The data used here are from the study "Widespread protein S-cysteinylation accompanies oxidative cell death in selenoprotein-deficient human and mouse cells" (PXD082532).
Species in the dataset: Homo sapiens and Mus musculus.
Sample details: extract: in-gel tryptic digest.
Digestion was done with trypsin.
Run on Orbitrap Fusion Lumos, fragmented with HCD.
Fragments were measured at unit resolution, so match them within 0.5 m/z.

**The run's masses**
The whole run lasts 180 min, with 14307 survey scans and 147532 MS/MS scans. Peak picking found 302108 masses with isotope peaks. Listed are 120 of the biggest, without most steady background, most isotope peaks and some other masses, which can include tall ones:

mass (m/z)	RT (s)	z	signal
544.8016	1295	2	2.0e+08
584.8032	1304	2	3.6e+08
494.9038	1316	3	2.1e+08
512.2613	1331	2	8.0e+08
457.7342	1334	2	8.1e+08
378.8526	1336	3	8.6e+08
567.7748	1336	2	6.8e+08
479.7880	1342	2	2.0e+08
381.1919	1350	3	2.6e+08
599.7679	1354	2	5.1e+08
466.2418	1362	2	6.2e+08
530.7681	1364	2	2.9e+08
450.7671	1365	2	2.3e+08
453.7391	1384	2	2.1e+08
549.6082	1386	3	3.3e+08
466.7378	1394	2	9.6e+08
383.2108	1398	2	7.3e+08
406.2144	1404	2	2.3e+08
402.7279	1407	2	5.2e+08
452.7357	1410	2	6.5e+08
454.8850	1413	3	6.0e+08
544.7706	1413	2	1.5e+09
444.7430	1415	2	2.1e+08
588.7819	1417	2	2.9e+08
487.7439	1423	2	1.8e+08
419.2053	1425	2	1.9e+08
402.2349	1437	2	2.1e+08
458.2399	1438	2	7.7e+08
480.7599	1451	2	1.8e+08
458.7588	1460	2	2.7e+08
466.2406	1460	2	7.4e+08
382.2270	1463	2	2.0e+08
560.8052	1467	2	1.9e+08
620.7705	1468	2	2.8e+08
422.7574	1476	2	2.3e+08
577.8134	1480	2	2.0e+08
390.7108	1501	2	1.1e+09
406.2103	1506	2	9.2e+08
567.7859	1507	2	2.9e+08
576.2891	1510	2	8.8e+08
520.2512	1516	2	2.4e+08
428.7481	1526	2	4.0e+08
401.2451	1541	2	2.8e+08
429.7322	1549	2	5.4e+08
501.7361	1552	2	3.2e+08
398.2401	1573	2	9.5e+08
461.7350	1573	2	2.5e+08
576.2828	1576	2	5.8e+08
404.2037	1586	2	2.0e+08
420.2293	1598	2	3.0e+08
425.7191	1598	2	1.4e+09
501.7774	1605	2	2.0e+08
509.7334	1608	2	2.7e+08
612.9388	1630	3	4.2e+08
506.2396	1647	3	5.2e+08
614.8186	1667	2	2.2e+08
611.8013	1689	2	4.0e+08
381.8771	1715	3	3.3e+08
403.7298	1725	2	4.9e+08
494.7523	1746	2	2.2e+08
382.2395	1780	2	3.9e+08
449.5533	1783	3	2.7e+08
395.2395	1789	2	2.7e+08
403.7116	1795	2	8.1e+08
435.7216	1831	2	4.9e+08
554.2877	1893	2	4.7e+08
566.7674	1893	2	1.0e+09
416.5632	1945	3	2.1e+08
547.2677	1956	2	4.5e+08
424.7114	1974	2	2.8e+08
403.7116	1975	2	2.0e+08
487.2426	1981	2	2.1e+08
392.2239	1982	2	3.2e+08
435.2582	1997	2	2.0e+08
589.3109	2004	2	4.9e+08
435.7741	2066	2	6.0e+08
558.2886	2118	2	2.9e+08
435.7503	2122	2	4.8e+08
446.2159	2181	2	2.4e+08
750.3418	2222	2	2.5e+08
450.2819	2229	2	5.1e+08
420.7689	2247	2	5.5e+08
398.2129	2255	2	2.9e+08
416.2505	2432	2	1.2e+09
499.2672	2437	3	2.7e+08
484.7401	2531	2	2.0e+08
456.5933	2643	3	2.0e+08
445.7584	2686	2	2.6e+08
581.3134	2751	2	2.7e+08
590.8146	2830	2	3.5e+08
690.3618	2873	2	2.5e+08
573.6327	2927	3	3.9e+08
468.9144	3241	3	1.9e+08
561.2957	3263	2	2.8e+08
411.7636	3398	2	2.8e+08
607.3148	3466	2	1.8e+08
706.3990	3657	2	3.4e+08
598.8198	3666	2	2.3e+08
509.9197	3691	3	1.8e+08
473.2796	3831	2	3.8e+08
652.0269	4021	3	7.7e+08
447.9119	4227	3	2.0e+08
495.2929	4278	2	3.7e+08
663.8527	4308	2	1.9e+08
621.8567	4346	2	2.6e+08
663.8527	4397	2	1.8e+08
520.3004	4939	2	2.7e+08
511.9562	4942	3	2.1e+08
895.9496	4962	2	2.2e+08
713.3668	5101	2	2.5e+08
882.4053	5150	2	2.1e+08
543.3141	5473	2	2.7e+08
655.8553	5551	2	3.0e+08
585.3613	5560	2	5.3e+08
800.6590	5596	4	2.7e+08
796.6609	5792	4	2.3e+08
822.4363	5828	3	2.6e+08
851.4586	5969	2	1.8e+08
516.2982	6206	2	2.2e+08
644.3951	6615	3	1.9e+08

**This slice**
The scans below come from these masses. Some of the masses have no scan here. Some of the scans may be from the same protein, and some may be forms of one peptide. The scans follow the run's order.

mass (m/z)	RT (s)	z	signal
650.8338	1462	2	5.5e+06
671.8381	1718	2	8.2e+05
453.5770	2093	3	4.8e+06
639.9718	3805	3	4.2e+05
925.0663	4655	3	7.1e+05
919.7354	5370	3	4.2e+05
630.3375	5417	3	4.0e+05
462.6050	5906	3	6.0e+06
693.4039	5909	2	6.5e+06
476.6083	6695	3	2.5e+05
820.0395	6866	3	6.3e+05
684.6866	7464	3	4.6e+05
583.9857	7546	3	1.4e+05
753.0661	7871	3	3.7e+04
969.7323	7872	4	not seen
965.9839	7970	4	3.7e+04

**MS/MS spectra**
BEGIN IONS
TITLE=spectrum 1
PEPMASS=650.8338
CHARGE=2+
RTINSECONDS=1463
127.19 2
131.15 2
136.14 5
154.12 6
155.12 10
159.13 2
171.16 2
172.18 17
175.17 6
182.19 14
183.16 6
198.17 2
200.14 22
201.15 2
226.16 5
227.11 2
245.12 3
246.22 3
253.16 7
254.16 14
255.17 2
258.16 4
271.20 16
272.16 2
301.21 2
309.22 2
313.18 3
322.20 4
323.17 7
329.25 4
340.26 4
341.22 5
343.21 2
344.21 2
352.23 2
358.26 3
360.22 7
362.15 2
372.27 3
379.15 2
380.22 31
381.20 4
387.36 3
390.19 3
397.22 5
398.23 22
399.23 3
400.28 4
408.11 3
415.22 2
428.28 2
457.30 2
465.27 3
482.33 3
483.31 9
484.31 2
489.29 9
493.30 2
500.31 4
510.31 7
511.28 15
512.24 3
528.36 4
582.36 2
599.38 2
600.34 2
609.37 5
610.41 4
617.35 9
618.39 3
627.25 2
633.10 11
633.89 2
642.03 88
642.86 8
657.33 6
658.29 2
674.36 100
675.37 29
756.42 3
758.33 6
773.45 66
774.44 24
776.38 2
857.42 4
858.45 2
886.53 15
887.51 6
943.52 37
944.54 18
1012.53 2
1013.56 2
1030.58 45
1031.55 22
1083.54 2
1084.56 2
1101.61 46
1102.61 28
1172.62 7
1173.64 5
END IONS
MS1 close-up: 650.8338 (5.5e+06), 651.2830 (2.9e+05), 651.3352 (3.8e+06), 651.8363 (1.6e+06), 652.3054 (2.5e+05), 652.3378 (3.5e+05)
Proposed sequence: QAASGLVGQENAR, high
Assignments: 674.36 is y6, 642.03 is precursor-H2O 2+, 773.45 is y7, 1101.61 is y11, 1030.58 is y10, 943.52 is y9, 675.37 is y6 13C, 1102.61 is y11 13C, 774.44 is y7 13C, 200.14 is b2, 398.23 is b5-NH3, 1031.55 is y10 13C, 944.54 is y9 13C, 172.18 is a2, 271.20 is b3, 511.28 is b6-NH3, 886.53 is y8, 182.19 is b2-H2O, 254.16 is b3-NH3, 489.29 is y4, 617.35 is y5, 510.31 is b6-H2O, 253.16 is b3-H2O, 360.22 is y3, 1172.62 is y12, 657.33 is y6-NH3, 887.51 is y8 13C, 175.17 is y1, 341.22 is b4-NH3, 397.22 is b5-H2O, 609.37 is b7-H2O, 1173.64 is y12 13C, 528.36 is b6, 340.26 is b4-H2O, 500.31 is a6, 512.24 is b6-NH3 13C, 246.22 is y2, 399.23 is b5-NH3 13C, 358.26 is b4, 618.39 is y5 13C, 756.42 is y7-NH3, 1013.56 is y10-NH3, 658.29 is y6-NH3 13C

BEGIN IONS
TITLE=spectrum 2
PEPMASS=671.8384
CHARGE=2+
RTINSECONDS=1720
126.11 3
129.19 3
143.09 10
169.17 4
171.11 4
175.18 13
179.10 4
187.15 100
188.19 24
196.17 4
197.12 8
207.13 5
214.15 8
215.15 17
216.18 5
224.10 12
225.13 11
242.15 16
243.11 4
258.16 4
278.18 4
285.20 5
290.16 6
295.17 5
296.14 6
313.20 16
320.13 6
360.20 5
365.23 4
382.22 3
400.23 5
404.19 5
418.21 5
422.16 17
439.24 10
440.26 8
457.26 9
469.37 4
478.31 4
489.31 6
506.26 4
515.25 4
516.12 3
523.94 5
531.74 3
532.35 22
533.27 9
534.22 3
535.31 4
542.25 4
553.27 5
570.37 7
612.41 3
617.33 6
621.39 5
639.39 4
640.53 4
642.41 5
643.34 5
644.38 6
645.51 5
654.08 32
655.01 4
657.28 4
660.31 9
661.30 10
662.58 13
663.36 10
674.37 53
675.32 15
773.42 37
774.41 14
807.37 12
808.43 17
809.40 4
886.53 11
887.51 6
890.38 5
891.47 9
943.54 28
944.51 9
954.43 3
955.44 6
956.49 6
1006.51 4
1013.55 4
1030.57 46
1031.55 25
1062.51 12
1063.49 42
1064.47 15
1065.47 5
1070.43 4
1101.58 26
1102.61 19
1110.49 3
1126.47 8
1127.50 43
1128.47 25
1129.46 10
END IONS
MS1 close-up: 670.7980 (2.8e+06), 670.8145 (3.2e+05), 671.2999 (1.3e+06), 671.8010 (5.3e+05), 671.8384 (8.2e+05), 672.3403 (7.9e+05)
Compared with scan 1, this peptide measures about 42.01 Da heavier. The peaks in common include scan 1's y4, y5, y6, y7, y8, y9, y10 and y11. Moved by the same mass: scan 1's b2 to 242.15, b3 to 313.20, b4 to 400.23, b6 to 570.37.
Proposed sequence: (ac)-QAASGLVGQENAR, medium
Assignments: 674.37 is y6, 1030.57 is y10, 773.42 is y7, 943.54 is y9, 1101.58 is y11, 1031.55 is y10 13C, 1102.61 is y11 13C, 242.15 is b2, 313.20 is b3, 675.32 is y6 13C, 774.41 is y7 13C, 175.18 is y1, 224.10 is b2-H2O, 886.53 is y8, 439.24 is b5-H2O, 143.09 is a1, 457.26 is b5, 944.51 is y9 13C, 214.15 is a2, 570.37 is b6, 489.31 is y4, 296.14 is b3-NH3, 887.51 is y8 13C, 617.33 is y5, 295.17 is b3-H2O, 285.20 is a3, 360.20 is y3, 400.23 is b4, 553.27 is b6-NH3, 171.11 is b1, 1013.55 is y10-NH3, 382.22 is b4-H2O

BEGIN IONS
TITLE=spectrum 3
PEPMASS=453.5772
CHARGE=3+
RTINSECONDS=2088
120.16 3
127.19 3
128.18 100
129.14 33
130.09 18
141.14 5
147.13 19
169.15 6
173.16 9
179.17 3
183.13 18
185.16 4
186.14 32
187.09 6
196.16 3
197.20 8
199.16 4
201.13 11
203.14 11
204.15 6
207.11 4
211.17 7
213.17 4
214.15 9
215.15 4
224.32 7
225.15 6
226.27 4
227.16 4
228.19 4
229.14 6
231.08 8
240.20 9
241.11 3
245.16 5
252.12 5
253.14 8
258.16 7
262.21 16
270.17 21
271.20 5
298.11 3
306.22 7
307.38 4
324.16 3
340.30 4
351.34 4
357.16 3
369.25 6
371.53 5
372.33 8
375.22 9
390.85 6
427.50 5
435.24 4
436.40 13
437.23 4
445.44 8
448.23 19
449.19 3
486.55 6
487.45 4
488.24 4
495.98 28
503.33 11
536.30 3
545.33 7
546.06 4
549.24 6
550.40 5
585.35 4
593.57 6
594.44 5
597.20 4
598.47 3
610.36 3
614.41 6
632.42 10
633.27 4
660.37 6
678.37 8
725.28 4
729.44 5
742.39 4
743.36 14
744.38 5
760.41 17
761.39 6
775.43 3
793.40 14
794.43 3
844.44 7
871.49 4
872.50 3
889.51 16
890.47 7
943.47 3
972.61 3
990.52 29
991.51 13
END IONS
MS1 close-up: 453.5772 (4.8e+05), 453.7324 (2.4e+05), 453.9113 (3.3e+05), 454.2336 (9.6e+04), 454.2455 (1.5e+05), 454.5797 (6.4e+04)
Proposed sequence: (ac)-KSQEEVEVAGIK, low
Assignments: 147.13 is y1, 743.36 is b6, 240.20 is b2-H2O, 844.44 is y8, 744.38 is b6 13C

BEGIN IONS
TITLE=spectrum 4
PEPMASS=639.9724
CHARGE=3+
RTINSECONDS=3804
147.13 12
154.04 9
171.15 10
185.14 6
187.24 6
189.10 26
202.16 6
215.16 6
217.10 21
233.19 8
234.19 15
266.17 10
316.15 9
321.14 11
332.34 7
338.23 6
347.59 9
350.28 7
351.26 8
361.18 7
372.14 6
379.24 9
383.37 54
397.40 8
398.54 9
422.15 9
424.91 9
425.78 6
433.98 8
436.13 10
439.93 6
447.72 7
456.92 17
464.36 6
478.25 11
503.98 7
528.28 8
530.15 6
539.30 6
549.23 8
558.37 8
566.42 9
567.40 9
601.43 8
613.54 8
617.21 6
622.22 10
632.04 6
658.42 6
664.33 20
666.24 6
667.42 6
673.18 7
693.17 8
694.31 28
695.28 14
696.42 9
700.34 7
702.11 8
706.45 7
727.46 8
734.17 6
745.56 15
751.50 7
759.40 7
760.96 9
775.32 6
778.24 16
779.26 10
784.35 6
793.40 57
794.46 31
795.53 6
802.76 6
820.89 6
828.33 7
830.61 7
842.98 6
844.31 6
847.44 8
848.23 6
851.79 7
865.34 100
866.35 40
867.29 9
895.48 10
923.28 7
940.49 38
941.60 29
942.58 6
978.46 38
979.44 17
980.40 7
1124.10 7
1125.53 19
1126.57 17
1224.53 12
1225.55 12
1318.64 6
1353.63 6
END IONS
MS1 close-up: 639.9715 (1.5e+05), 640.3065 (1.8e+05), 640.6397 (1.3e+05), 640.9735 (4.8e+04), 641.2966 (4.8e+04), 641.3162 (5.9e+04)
Proposed sequence: SEVLHQVFISNC(nem)DSSK, high
Assignments: 865.34 is y7, 793.40 is b7, 866.35 is y7 13C, 940.49 is b8, 978.46 is y8, 794.46 is b7 13C, 941.60 is b8 13C, 694.31 is b6, 189.10 is a2, 217.10 is b2, 664.33 is y5, 1125.53 is y9, 979.44 is y8 13C, 1126.57 is y9 13C, 778.24 is y6, 745.56 is y12 2+, 234.19 is y2, 695.28 is b6 13C, 147.13 is y1, 1224.53 is y10, 321.14 is y3, 436.13 is y4, 779.26 is y6 13C, 347.59 is b6 2+, 316.15 is b3, 566.42 is b5

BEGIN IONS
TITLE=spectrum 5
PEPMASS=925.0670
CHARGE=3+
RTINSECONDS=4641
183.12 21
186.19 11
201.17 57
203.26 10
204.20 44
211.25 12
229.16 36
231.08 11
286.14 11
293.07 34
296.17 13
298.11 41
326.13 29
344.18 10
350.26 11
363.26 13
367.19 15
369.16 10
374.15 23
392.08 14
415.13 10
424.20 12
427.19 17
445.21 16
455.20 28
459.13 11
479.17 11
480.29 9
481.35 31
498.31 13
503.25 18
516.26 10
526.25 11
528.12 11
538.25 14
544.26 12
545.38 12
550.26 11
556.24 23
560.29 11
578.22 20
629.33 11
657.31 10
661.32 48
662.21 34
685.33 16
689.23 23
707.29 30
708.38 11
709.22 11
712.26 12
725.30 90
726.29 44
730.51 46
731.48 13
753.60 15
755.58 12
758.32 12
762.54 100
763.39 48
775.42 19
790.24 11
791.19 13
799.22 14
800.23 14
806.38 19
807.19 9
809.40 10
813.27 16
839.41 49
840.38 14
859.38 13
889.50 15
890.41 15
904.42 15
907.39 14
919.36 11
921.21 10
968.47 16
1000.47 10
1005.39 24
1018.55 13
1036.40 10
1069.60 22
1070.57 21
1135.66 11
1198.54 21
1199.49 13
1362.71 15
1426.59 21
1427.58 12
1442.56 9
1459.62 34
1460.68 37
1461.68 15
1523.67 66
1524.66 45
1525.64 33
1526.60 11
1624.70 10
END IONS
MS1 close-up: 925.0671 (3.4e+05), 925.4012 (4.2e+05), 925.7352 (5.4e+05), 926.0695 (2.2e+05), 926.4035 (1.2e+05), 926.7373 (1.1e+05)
Proposed sequence: EVYEGEVTELTPC(nem)ETENPM(ox)GGYGK, high
Assignments: 762.54 is y13 2+, 725.30 is y7, 1523.67 is y13, 201.17 is a2, 839.41 is y8, 1524.66 is y13 13C, 726.29 is y7 13C, 204.20 is y2, 229.16 is b2, 481.35 is y5, 707.29 is b6, 1069.60 is y10, 1198.54 is y11, 1426.59 is y12, 578.22 is b5, 806.38 is b7, 503.25 is b4-H2O, 968.47 is y9, 367.19 is y3, 840.38 is y8 13C, 907.39 is b8, 1199.49 is y11 13C, 363.26 is y7 2+, 1427.58 is y12 13C, 424.20 is y4, 350.26 is y3-NH3, 560.29 is b5-H2O, 550.26 is a5, 186.19 is y2-H2O, 919.36 is precursor-H2O 3+, 1036.40 is b9, 1624.70 is y14, 807.19 is b7 13C

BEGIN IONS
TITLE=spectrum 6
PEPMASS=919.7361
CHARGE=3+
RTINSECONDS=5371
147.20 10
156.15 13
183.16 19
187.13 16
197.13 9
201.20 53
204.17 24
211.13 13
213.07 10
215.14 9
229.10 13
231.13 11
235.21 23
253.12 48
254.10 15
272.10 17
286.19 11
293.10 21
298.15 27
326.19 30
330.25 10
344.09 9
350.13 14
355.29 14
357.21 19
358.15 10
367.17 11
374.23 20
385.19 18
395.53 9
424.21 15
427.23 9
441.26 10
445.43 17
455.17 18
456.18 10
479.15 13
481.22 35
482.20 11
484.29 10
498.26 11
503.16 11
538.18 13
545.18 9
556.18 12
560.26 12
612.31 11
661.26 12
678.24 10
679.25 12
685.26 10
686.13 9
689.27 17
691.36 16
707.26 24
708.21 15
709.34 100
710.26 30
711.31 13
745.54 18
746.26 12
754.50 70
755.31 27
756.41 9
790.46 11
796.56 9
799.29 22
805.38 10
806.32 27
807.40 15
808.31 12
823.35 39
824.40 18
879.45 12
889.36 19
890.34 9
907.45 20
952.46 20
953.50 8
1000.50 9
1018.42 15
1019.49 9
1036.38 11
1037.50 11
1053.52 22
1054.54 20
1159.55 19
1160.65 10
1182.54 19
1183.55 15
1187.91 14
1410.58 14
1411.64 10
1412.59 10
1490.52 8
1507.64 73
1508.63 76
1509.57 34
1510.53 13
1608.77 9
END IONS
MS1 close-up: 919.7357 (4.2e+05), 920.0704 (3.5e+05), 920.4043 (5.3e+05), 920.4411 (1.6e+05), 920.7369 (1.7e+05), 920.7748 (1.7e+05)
Compared with scan 5, this peptide measures about 15.99 Da lighter. Shared peaks include that scan's b2, b6, b7, b8, y2, y3, y4 and y5. Moved by the same mass, divided by the ion's charge: scan 5's y7 to 709.34, y7 2+ to 355.29, y8 to 823.35, y9 to 952.46, y10 to 1053.52.
Proposed sequence: EVYEGEVTELTPC(nem)ETENPMGGYGK, high
Assignments: 709.34 is y7, 1508.63 is y13 13C, 1507.64 is y13, 754.50 is y13 2+, 201.20 is a2, 823.35 is y8, 481.22 is y5, 710.26 is y7 13C, 806.32 is b7, 204.17 is y2, 707.26 is b6, 1053.52 is y10, 907.45 is b8, 374.23 is b3-H2O, 952.46 is y9, 889.36 is b8-H2O, 1182.54 is y11, 824.40 is y8 13C, 689.27 is b6-H2O, 187.13 is y2-NH3, 691.36 is y7-H2O, 807.40 is b7 13C, 424.21 is y4, 1018.42 is b9-H2O, 1410.58 is y12, 350.13 is y3-NH3, 355.29 is y7 2+, 211.13 is b2-H2O, 229.10 is b2, 879.45 is a8, 560.26 is b5-H2O, 367.17 is y3, 482.20 is y5 13C, 612.31 is y6, 147.20 is y1, 1411.64 is y12 13C, 890.34 is b8-H2O 13C, 1019.49 is b9-H2O 13C, 1608.77 is y14, 953.50 is y9 13C

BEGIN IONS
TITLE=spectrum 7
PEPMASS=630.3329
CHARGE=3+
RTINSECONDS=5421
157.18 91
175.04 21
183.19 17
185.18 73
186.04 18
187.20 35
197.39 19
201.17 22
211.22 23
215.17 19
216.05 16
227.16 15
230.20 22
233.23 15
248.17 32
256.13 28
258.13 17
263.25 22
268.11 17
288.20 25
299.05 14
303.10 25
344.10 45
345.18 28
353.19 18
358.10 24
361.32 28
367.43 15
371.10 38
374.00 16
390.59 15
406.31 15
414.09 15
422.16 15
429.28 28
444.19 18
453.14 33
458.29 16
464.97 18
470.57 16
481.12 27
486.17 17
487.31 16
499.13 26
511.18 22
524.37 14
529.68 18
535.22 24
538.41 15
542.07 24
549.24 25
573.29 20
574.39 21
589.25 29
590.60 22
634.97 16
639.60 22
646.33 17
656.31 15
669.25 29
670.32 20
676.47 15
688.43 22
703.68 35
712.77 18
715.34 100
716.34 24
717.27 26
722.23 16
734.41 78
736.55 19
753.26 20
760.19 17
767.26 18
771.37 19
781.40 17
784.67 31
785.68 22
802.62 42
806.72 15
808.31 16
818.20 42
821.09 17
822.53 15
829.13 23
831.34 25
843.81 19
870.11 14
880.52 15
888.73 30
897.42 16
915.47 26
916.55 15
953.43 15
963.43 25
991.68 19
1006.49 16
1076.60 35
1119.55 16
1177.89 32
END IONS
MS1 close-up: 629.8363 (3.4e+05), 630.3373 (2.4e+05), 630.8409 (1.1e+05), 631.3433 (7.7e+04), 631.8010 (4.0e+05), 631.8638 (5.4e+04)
Proposed sequence: AITIANQTNC(nem)PLYITK, high
Assignments: 157.18 is a2, 734.41 is y6, 185.18 is b2, 802.62 is y13 2+, 1076.60 is y8, 248.17 is y2, 589.25 is y9 2+, 361.32 is y3, 230.20 is y2-H2O, 524.37 is y4

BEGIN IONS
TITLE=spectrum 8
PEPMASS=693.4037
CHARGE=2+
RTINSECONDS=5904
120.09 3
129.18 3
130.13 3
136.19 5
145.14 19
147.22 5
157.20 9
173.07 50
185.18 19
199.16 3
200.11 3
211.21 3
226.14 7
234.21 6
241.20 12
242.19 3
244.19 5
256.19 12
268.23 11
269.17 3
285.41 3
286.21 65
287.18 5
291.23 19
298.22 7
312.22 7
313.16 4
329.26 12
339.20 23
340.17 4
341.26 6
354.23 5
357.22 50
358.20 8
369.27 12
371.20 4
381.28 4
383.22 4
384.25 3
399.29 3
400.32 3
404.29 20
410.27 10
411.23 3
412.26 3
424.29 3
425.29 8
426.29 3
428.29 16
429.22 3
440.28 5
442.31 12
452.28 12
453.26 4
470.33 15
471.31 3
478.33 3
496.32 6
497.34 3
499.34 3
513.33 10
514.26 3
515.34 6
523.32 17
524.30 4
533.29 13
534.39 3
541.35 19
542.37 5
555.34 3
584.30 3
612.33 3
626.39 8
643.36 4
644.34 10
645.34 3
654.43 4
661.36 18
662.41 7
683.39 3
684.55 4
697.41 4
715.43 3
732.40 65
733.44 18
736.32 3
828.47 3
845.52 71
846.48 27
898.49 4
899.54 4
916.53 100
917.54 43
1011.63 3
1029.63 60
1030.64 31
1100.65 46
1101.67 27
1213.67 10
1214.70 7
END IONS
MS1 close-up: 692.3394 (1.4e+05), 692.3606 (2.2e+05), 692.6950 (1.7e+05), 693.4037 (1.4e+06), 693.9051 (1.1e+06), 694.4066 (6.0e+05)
Proposed sequence: TALALAIAQELGSK, high
Assignments: 916.53 is y9, 845.52 is y8, 732.40 is y7, 286.21 is b3, 1029.63 is y10, 357.22 is b4, 173.07 is b2, 1100.65 is y11, 917.54 is y9 13C, 1030.64 is y10 13C, 846.48 is y8 13C, 1101.67 is y11 13C, 339.20 is b4-H2O, 404.29 is y4, 291.23 is y3, 145.14 is a2, 541.35 is b6, 733.44 is y7 13C, 661.36 is y6, 523.32 is b6-H2O, 470.33 is b5, 533.29 is y5, 452.28 is b5-H2O, 442.31 is a5, 329.26 is a4, 268.23 is b3-H2O, 1213.67 is y12, 513.33 is a6, 644.34 is y6-NH3, 358.20 is b4 13C, 662.41 is y6 13C, 1214.70 is y12 13C, 234.21 is y2, 542.37 is b6 13C, 147.22 is y1, 654.43 is b7, 899.54 is y9-NH3, 524.30 is b6-H2O 13C, 453.26 is b5-H2O 13C, 898.49 is y9-H2O, 715.43 is y7-NH3, 129.18 is y1-H2O, 828.47 is y8-NH3, 471.31 is b5 13C, 645.34 is y6-NH3 13C, 534.39 is y5 13C, 1011.63 is y10-H2O

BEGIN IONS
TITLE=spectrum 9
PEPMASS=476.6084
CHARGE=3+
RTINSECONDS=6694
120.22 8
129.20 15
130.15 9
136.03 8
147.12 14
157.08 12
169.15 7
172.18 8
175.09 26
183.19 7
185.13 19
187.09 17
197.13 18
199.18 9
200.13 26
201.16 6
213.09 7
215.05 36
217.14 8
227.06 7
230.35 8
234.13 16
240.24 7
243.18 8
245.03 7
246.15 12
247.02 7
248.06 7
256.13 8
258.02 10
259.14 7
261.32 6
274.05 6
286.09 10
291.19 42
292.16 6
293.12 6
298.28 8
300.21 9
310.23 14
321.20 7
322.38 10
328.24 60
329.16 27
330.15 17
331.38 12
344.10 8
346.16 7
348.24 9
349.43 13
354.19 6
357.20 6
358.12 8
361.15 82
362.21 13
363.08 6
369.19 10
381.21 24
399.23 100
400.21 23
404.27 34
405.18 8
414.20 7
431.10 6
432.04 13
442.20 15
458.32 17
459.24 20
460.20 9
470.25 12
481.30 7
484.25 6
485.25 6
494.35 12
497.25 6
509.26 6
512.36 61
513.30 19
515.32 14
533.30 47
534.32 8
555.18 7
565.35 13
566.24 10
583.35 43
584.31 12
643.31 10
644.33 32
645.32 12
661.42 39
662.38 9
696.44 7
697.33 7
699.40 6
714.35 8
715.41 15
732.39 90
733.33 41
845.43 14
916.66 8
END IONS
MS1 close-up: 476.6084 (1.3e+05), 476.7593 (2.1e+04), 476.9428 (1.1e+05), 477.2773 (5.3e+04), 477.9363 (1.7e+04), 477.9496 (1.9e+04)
Proposed sequence: (ac)-TALALAIAQELGSK, low
Assignments: 399.23 is b4, 732.39 is y7, 512.36 is b5, 328.24 is b3, 533.30 is y5, 583.35 is b6, 291.19 is y3, 733.33 is y7 13C, 661.42 is y6, 215.05 is b2, 404.27 is y4, 644.33 is y6-NH3, 381.21 is b4-H2O, 400.21 is b4 13C, 459.24 is y9 2+, 513.30 is b5 13C, 197.13 is b2-H2O, 187.09 is a2, 234.13 is y2, 715.41 is y7-NH3, 515.32 is y10 2+ or y5-H2O, 845.43 is y8, 147.12 is y1, 310.23 is b3-H2O, 565.35 is b6-H2O, 645.32 is y6-NH3 13C, 584.31 is b6 13C, 494.35 is b5-H2O, 643.31 is y6-H2O or y13 2+, 662.38 is y6 13C, 300.21 is a3, 217.14 is y2-NH3, 916.66 is y9, 534.32 is y5 13C, 405.18 is y4 13C, 696.44 is b7

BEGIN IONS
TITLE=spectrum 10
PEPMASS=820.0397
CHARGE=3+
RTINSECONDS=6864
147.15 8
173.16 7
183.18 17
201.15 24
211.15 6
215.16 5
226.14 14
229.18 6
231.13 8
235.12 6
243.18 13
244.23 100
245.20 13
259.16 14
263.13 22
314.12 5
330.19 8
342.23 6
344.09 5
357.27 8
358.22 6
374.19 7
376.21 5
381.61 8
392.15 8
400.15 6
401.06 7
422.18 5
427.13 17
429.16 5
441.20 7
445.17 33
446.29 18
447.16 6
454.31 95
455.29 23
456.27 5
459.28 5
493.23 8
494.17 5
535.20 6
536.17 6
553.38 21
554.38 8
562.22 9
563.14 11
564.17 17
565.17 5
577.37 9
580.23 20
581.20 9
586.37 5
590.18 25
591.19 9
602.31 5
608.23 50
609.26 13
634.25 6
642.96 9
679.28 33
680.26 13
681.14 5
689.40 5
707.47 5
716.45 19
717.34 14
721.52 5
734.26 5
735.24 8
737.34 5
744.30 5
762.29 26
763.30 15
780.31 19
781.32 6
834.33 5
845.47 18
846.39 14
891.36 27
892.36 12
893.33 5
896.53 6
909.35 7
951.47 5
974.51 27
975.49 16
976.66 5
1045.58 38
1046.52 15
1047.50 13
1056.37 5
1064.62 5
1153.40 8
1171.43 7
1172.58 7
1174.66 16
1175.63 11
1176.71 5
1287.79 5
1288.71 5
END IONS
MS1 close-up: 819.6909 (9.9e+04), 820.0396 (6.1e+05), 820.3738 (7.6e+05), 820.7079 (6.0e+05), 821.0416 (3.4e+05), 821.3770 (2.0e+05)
Proposed sequence: C(nem)DTYATEFDLEAEEYVPLPK, high
Assignments: 244.23 is y2, 454.31 is y4, 608.23 is b4, 1045.58 is y9, 445.17 is b3, 679.28 is b5, 891.36 is b7-H2O, 974.51 is y8, 762.29 is b6-H2O, 590.18 is b4-H2O, 201.15 is a1, 455.29 is y4 13C, 553.38 is y5, 580.23 is a4, 780.31 is b6, 716.45 is y6, 845.47 is y7, 427.13 is b3-H2O, 1174.66 is y10, 975.49 is y8 13C, 763.30 is b6-H2O 13C, 1046.52 is y9 13C, 226.14 is y2-H2O, 680.26 is b5 13C, 609.26 is b4 13C, 892.36 is b7-H2O 13C, 1175.63 is y10 13C, 591.19 is b4-H2O 13C, 642.96 is b10 2+, 357.27 is y3, 147.15 is y1, 554.38 is y5 13C, 1153.40 is b9-H2O, 909.35 is b7, 1171.43 is b9, 781.32 is b6 13C, 707.47 is b11 2+, 1287.79 is y11, 1056.37 is b8, 1288.71 is y11 13C, 344.09 is b2

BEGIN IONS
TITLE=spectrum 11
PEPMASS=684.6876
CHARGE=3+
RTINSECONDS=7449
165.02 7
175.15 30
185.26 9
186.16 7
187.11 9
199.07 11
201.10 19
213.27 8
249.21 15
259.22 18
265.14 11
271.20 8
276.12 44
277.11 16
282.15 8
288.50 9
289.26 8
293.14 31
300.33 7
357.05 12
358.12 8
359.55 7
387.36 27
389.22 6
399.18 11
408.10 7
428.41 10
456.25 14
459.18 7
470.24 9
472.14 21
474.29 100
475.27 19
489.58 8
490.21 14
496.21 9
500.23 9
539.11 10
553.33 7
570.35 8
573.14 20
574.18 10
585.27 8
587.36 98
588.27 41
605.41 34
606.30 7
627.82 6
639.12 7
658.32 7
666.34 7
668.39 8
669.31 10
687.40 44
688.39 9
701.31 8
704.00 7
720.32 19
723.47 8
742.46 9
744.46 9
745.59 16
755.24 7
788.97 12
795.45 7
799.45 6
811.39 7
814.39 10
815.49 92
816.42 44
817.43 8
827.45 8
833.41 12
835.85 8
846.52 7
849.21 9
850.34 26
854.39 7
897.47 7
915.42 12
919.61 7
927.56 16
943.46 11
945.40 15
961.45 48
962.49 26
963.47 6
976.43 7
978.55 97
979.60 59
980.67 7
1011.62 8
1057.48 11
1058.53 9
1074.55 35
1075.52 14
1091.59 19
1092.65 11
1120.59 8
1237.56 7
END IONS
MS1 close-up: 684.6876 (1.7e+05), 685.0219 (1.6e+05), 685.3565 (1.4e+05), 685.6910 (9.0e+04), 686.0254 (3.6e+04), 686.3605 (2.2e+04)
Proposed sequence: FQLTDC(nem)QIYEVLSVIR, high
Assignments: 474.29 is y4, 587.36 is y5, 978.55 is y8, 815.49 is y7, 979.60 is y8 13C, 961.45 is b7, 816.42 is y7 13C, 276.12 is b2, 588.27 is y5 13C, 1074.55 is b8, 605.41 is b5, 175.15 is y1, 387.36 is y3, 962.49 is b7 13C, 1091.59 is y9, 475.27 is y4 13C, 456.25 is y4-H2O, 1075.52 is b8 13C, 490.21 is b4, 833.41 is b6 or b13 2+, 1092.65 is y9 13C, 271.20 is y2-NH3, 570.35 is y5-NH3, 668.39 is y6-H2O, 1237.56 is b9, 606.30 is b5 13C, 389.22 is b3

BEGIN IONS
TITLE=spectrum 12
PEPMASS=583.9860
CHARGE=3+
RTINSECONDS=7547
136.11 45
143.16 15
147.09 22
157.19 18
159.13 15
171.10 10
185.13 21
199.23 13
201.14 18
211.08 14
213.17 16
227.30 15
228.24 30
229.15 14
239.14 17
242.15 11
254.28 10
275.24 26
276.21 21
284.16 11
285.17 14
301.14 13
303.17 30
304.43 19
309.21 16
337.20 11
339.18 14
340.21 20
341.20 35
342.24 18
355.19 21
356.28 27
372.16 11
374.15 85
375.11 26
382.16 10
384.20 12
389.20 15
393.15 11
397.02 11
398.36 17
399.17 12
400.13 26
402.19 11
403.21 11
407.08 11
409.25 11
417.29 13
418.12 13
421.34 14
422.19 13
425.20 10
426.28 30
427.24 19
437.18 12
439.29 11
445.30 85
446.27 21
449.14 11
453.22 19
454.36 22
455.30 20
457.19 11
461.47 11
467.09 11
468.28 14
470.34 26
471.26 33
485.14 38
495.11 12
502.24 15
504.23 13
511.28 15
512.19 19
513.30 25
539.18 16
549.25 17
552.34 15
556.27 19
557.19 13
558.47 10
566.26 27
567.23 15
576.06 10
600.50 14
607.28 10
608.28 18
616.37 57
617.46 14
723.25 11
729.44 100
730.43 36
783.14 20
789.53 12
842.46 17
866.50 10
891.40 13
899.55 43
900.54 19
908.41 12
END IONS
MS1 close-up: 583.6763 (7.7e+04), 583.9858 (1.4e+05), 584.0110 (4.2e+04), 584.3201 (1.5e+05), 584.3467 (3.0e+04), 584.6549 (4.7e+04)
Proposed sequence: (ac)-LFAAYNEGIINLLEK, fairly high
Assignments: 729.44 is y6, 445.30 is b4, 374.15 is b3, 616.37 is y5, 136.11 is Imm-Y, 899.55 is y8, 730.43 is y6 13C, 426.28 is b7 2+, 303.17 is b2, 375.11 is b3 13C, 147.09 is y1, 446.27 is b4 13C, 900.54 is y8 13C, 608.28 is b5, 842.46 is y7, 502.24 is y4 or b9-H2O 2+, 511.28 is b9 2+, 389.20 is y3, 285.17 is b2-H2O, 617.46 is y5 13C, 908.41 is b8

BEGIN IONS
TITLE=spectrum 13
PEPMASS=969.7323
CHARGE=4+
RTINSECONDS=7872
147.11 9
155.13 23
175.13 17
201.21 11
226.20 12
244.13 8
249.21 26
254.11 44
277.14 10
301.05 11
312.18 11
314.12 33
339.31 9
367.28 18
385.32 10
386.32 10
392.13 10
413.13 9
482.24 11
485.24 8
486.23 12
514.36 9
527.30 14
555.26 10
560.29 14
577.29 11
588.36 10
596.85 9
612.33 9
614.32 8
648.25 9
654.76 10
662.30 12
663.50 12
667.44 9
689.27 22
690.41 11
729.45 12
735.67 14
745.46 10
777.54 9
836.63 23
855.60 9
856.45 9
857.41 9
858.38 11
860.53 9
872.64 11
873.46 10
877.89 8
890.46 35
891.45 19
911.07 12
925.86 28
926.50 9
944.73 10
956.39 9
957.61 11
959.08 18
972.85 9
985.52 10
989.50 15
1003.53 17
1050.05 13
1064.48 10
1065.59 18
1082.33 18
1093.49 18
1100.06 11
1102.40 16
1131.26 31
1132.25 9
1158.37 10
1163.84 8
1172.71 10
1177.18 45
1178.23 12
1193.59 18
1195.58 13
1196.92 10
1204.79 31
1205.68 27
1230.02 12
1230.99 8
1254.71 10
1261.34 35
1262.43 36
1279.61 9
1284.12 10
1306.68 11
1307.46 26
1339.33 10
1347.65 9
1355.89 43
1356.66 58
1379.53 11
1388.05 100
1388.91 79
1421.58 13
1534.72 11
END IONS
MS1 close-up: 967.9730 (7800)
Proposed sequence: YIDQGIAELVPGVLFVDEVHM(ox)LDIEC(nem)FTYLHR, high
Assignments: 1388.05 is y22 2+, 1355.89 is b13, 890.46 is b8, 1261.34 is y19 2+, 1204.79 is y18 2+, 1131.26 is y17 2+, 249.21 is a2, 836.63 is y6, 689.27 is y5, 891.45 is b8 13C, 1193.59 is y8, 1003.53 is b9, 175.13 is y1, 560.29 is b5-NH3, 1421.58 is y10, 577.29 is b5, 1306.68 is y9, 1534.72 is y11, 312.18 is y2, 277.14 is b2, 1339.33 is y21 2+, 588.36 is y4, 985.52 is b9-H2O, 1064.48 is y7, 392.13 is b3

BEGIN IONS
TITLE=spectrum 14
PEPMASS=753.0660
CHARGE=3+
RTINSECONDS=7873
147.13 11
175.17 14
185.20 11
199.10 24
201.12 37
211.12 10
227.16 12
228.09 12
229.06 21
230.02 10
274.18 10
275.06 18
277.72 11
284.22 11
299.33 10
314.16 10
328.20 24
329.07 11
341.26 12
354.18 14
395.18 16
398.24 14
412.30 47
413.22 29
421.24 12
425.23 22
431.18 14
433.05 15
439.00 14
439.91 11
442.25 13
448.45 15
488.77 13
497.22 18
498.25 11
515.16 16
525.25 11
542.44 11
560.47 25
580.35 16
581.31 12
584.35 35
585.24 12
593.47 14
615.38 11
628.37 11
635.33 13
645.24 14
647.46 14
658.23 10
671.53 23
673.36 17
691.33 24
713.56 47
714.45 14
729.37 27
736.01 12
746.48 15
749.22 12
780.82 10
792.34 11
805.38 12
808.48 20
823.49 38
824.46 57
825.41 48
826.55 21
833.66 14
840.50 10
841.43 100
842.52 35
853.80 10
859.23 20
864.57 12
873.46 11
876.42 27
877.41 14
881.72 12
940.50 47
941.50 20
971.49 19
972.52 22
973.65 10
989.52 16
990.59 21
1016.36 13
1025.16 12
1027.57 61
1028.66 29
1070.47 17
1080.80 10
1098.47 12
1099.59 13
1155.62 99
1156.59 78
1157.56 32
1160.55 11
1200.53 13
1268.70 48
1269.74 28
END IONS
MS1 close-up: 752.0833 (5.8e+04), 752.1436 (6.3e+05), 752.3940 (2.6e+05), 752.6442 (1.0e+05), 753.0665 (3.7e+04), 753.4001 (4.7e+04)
Proposed sequence: ESLTFLANLLGASVQEYFVR, high
Assignments: 841.43 is y6, 1155.62 is y10, 1156.59 is y10 13C, 1027.57 is y8, 824.46 is y6-NH3, 1268.70 is y11, 713.56 is y5, 940.50 is y7, 823.49 is y6-H2O, 584.35 is y4, 842.52 is y6 13C, 1028.66 is y8 13C, 1269.74 is y11 13C, 876.42 is b8, 199.10 is b2-H2O, 691.33 is b6 or y12 2+, 972.52 is b9-NH3, 941.50 is y7 13C, 673.36 is b6-H2O, 580.35 is b11 2+, 989.52 is b9, 175.17 is y1, 877.41 is b8 13C, 714.45 is y5 13C, 431.18 is b4, 635.33 is y11 2+, 1098.47 is y9, 585.24 is y4 13C, 421.24 is y3, 973.65 is b9-NH3 13C, 274.18 is y2, 840.50 is y15 2+

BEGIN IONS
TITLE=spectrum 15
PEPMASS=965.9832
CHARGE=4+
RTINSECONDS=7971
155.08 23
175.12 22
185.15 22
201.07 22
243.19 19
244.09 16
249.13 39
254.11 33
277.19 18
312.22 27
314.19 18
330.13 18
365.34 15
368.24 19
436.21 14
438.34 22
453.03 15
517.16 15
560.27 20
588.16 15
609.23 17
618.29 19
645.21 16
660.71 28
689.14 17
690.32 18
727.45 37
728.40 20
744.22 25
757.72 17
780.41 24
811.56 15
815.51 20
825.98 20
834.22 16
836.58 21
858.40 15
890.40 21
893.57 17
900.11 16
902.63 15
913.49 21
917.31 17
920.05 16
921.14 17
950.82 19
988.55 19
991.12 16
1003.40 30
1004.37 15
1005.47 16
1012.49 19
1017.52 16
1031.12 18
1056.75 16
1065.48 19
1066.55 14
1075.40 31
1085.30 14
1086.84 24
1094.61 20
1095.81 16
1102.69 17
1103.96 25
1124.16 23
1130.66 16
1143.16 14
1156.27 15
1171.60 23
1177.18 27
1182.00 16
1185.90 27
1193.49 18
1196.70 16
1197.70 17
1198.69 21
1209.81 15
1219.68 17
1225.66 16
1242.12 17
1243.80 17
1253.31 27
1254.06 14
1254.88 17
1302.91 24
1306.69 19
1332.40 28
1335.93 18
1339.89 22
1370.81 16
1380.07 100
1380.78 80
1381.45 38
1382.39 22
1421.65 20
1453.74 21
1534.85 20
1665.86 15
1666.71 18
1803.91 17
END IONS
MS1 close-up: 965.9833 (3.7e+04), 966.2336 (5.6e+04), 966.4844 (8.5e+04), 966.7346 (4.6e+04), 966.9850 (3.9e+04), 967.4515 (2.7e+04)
Proposed sequence: YIDQGIAELVPGVLFVDEVHMLDIEC(nem)FTYLHR as its M+1 isotope, high
Assignments: 1380.07 is y22 2+, 249.13 is a2, 1003.40 is b9, 1253.31 is y19 2+, 312.22 is y2, 1302.91 is y20 2+, 175.12 is y1, 890.40 is b8, 836.58 is y6, 1534.85 is y11, 560.27 is b5-NH3, 1421.65 is y10, 1306.69 is y9, 1193.49 is y8, 1666.71 is y12 13C, 690.32 is b6, 277.19 is b2, 1102.69 is b10, 1196.70 is y18 2+, 991.12 is y24 3+, 588.16 is y4, 1004.37 is b9 13C, 1665.86 is y12

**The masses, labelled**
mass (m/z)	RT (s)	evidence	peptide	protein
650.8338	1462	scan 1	QAASGLVGQENAR	RUVBL1
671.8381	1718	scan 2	(ac)-QAASGLVGQENAR (uncertain)	RUVBL1, if the peptide is right
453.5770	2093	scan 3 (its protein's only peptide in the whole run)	(ac)-KSQEEVEVAGIK (uncertain)	ZNF470, if the peptide is right (rests on one peptide)
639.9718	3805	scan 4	SEVLHQVFISNC(nem)DSSK	GALNT7
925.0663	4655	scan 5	EVYEGEVTELTPC(nem)ETENPM(ox)GGYGK	RUVBL1
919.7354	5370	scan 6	EVYEGEVTELTPC(nem)ETENPMGGYGK	RUVBL1
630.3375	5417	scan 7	AITIANQTNC(nem)PLYITK	DPYSL2
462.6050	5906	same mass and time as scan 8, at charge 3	TALALAIAQELGSK	RUVBL1
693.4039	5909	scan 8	TALALAIAQELGSK	RUVBL1
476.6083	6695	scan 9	(ac)-TALALAIAQELGSK (only a guess)	RUVBL1, if the peptide is right
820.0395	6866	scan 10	C(nem)DTYATEFDLEAEEYVPLPK	RUVBL1
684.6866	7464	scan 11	FQLTDC(nem)QIYEVLSVIR	DPYSL2
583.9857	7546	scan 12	(ac)-LFAAYNEGIINLLEK	PICALM
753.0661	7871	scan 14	ESLTFLANLLGASVQEYFVR	TOPBP1
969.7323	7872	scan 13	YIDQGIAELVPGVLFVDEVHM(ox)LDIEC(nem)FTYLHR	RUVBL1
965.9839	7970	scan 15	YIDQGIAELVPGVLFVDEVHMLDIEC(nem)FTYLHR as its M+1 isotope	RUVBL1

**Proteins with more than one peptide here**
- Scans 1, 5, 6, 8, 10, 13 and 15: 5 peptides of RuvB-like 1 (RUVBL1, Q9Y265, Homo sapiens). These scans cover residues 34-46, 77-90, 129-152, 206-225 and 286-317 of its 456 residues. Scans 2 and 9 may belong here too.
- Scans 7 and 11: 2 peptides of Dihydropyrimidinase-related protein 2 (DPYSL2, Q16555, Homo sapiens). These scans cover residues 174-189 and 239-254 of its 572 residues.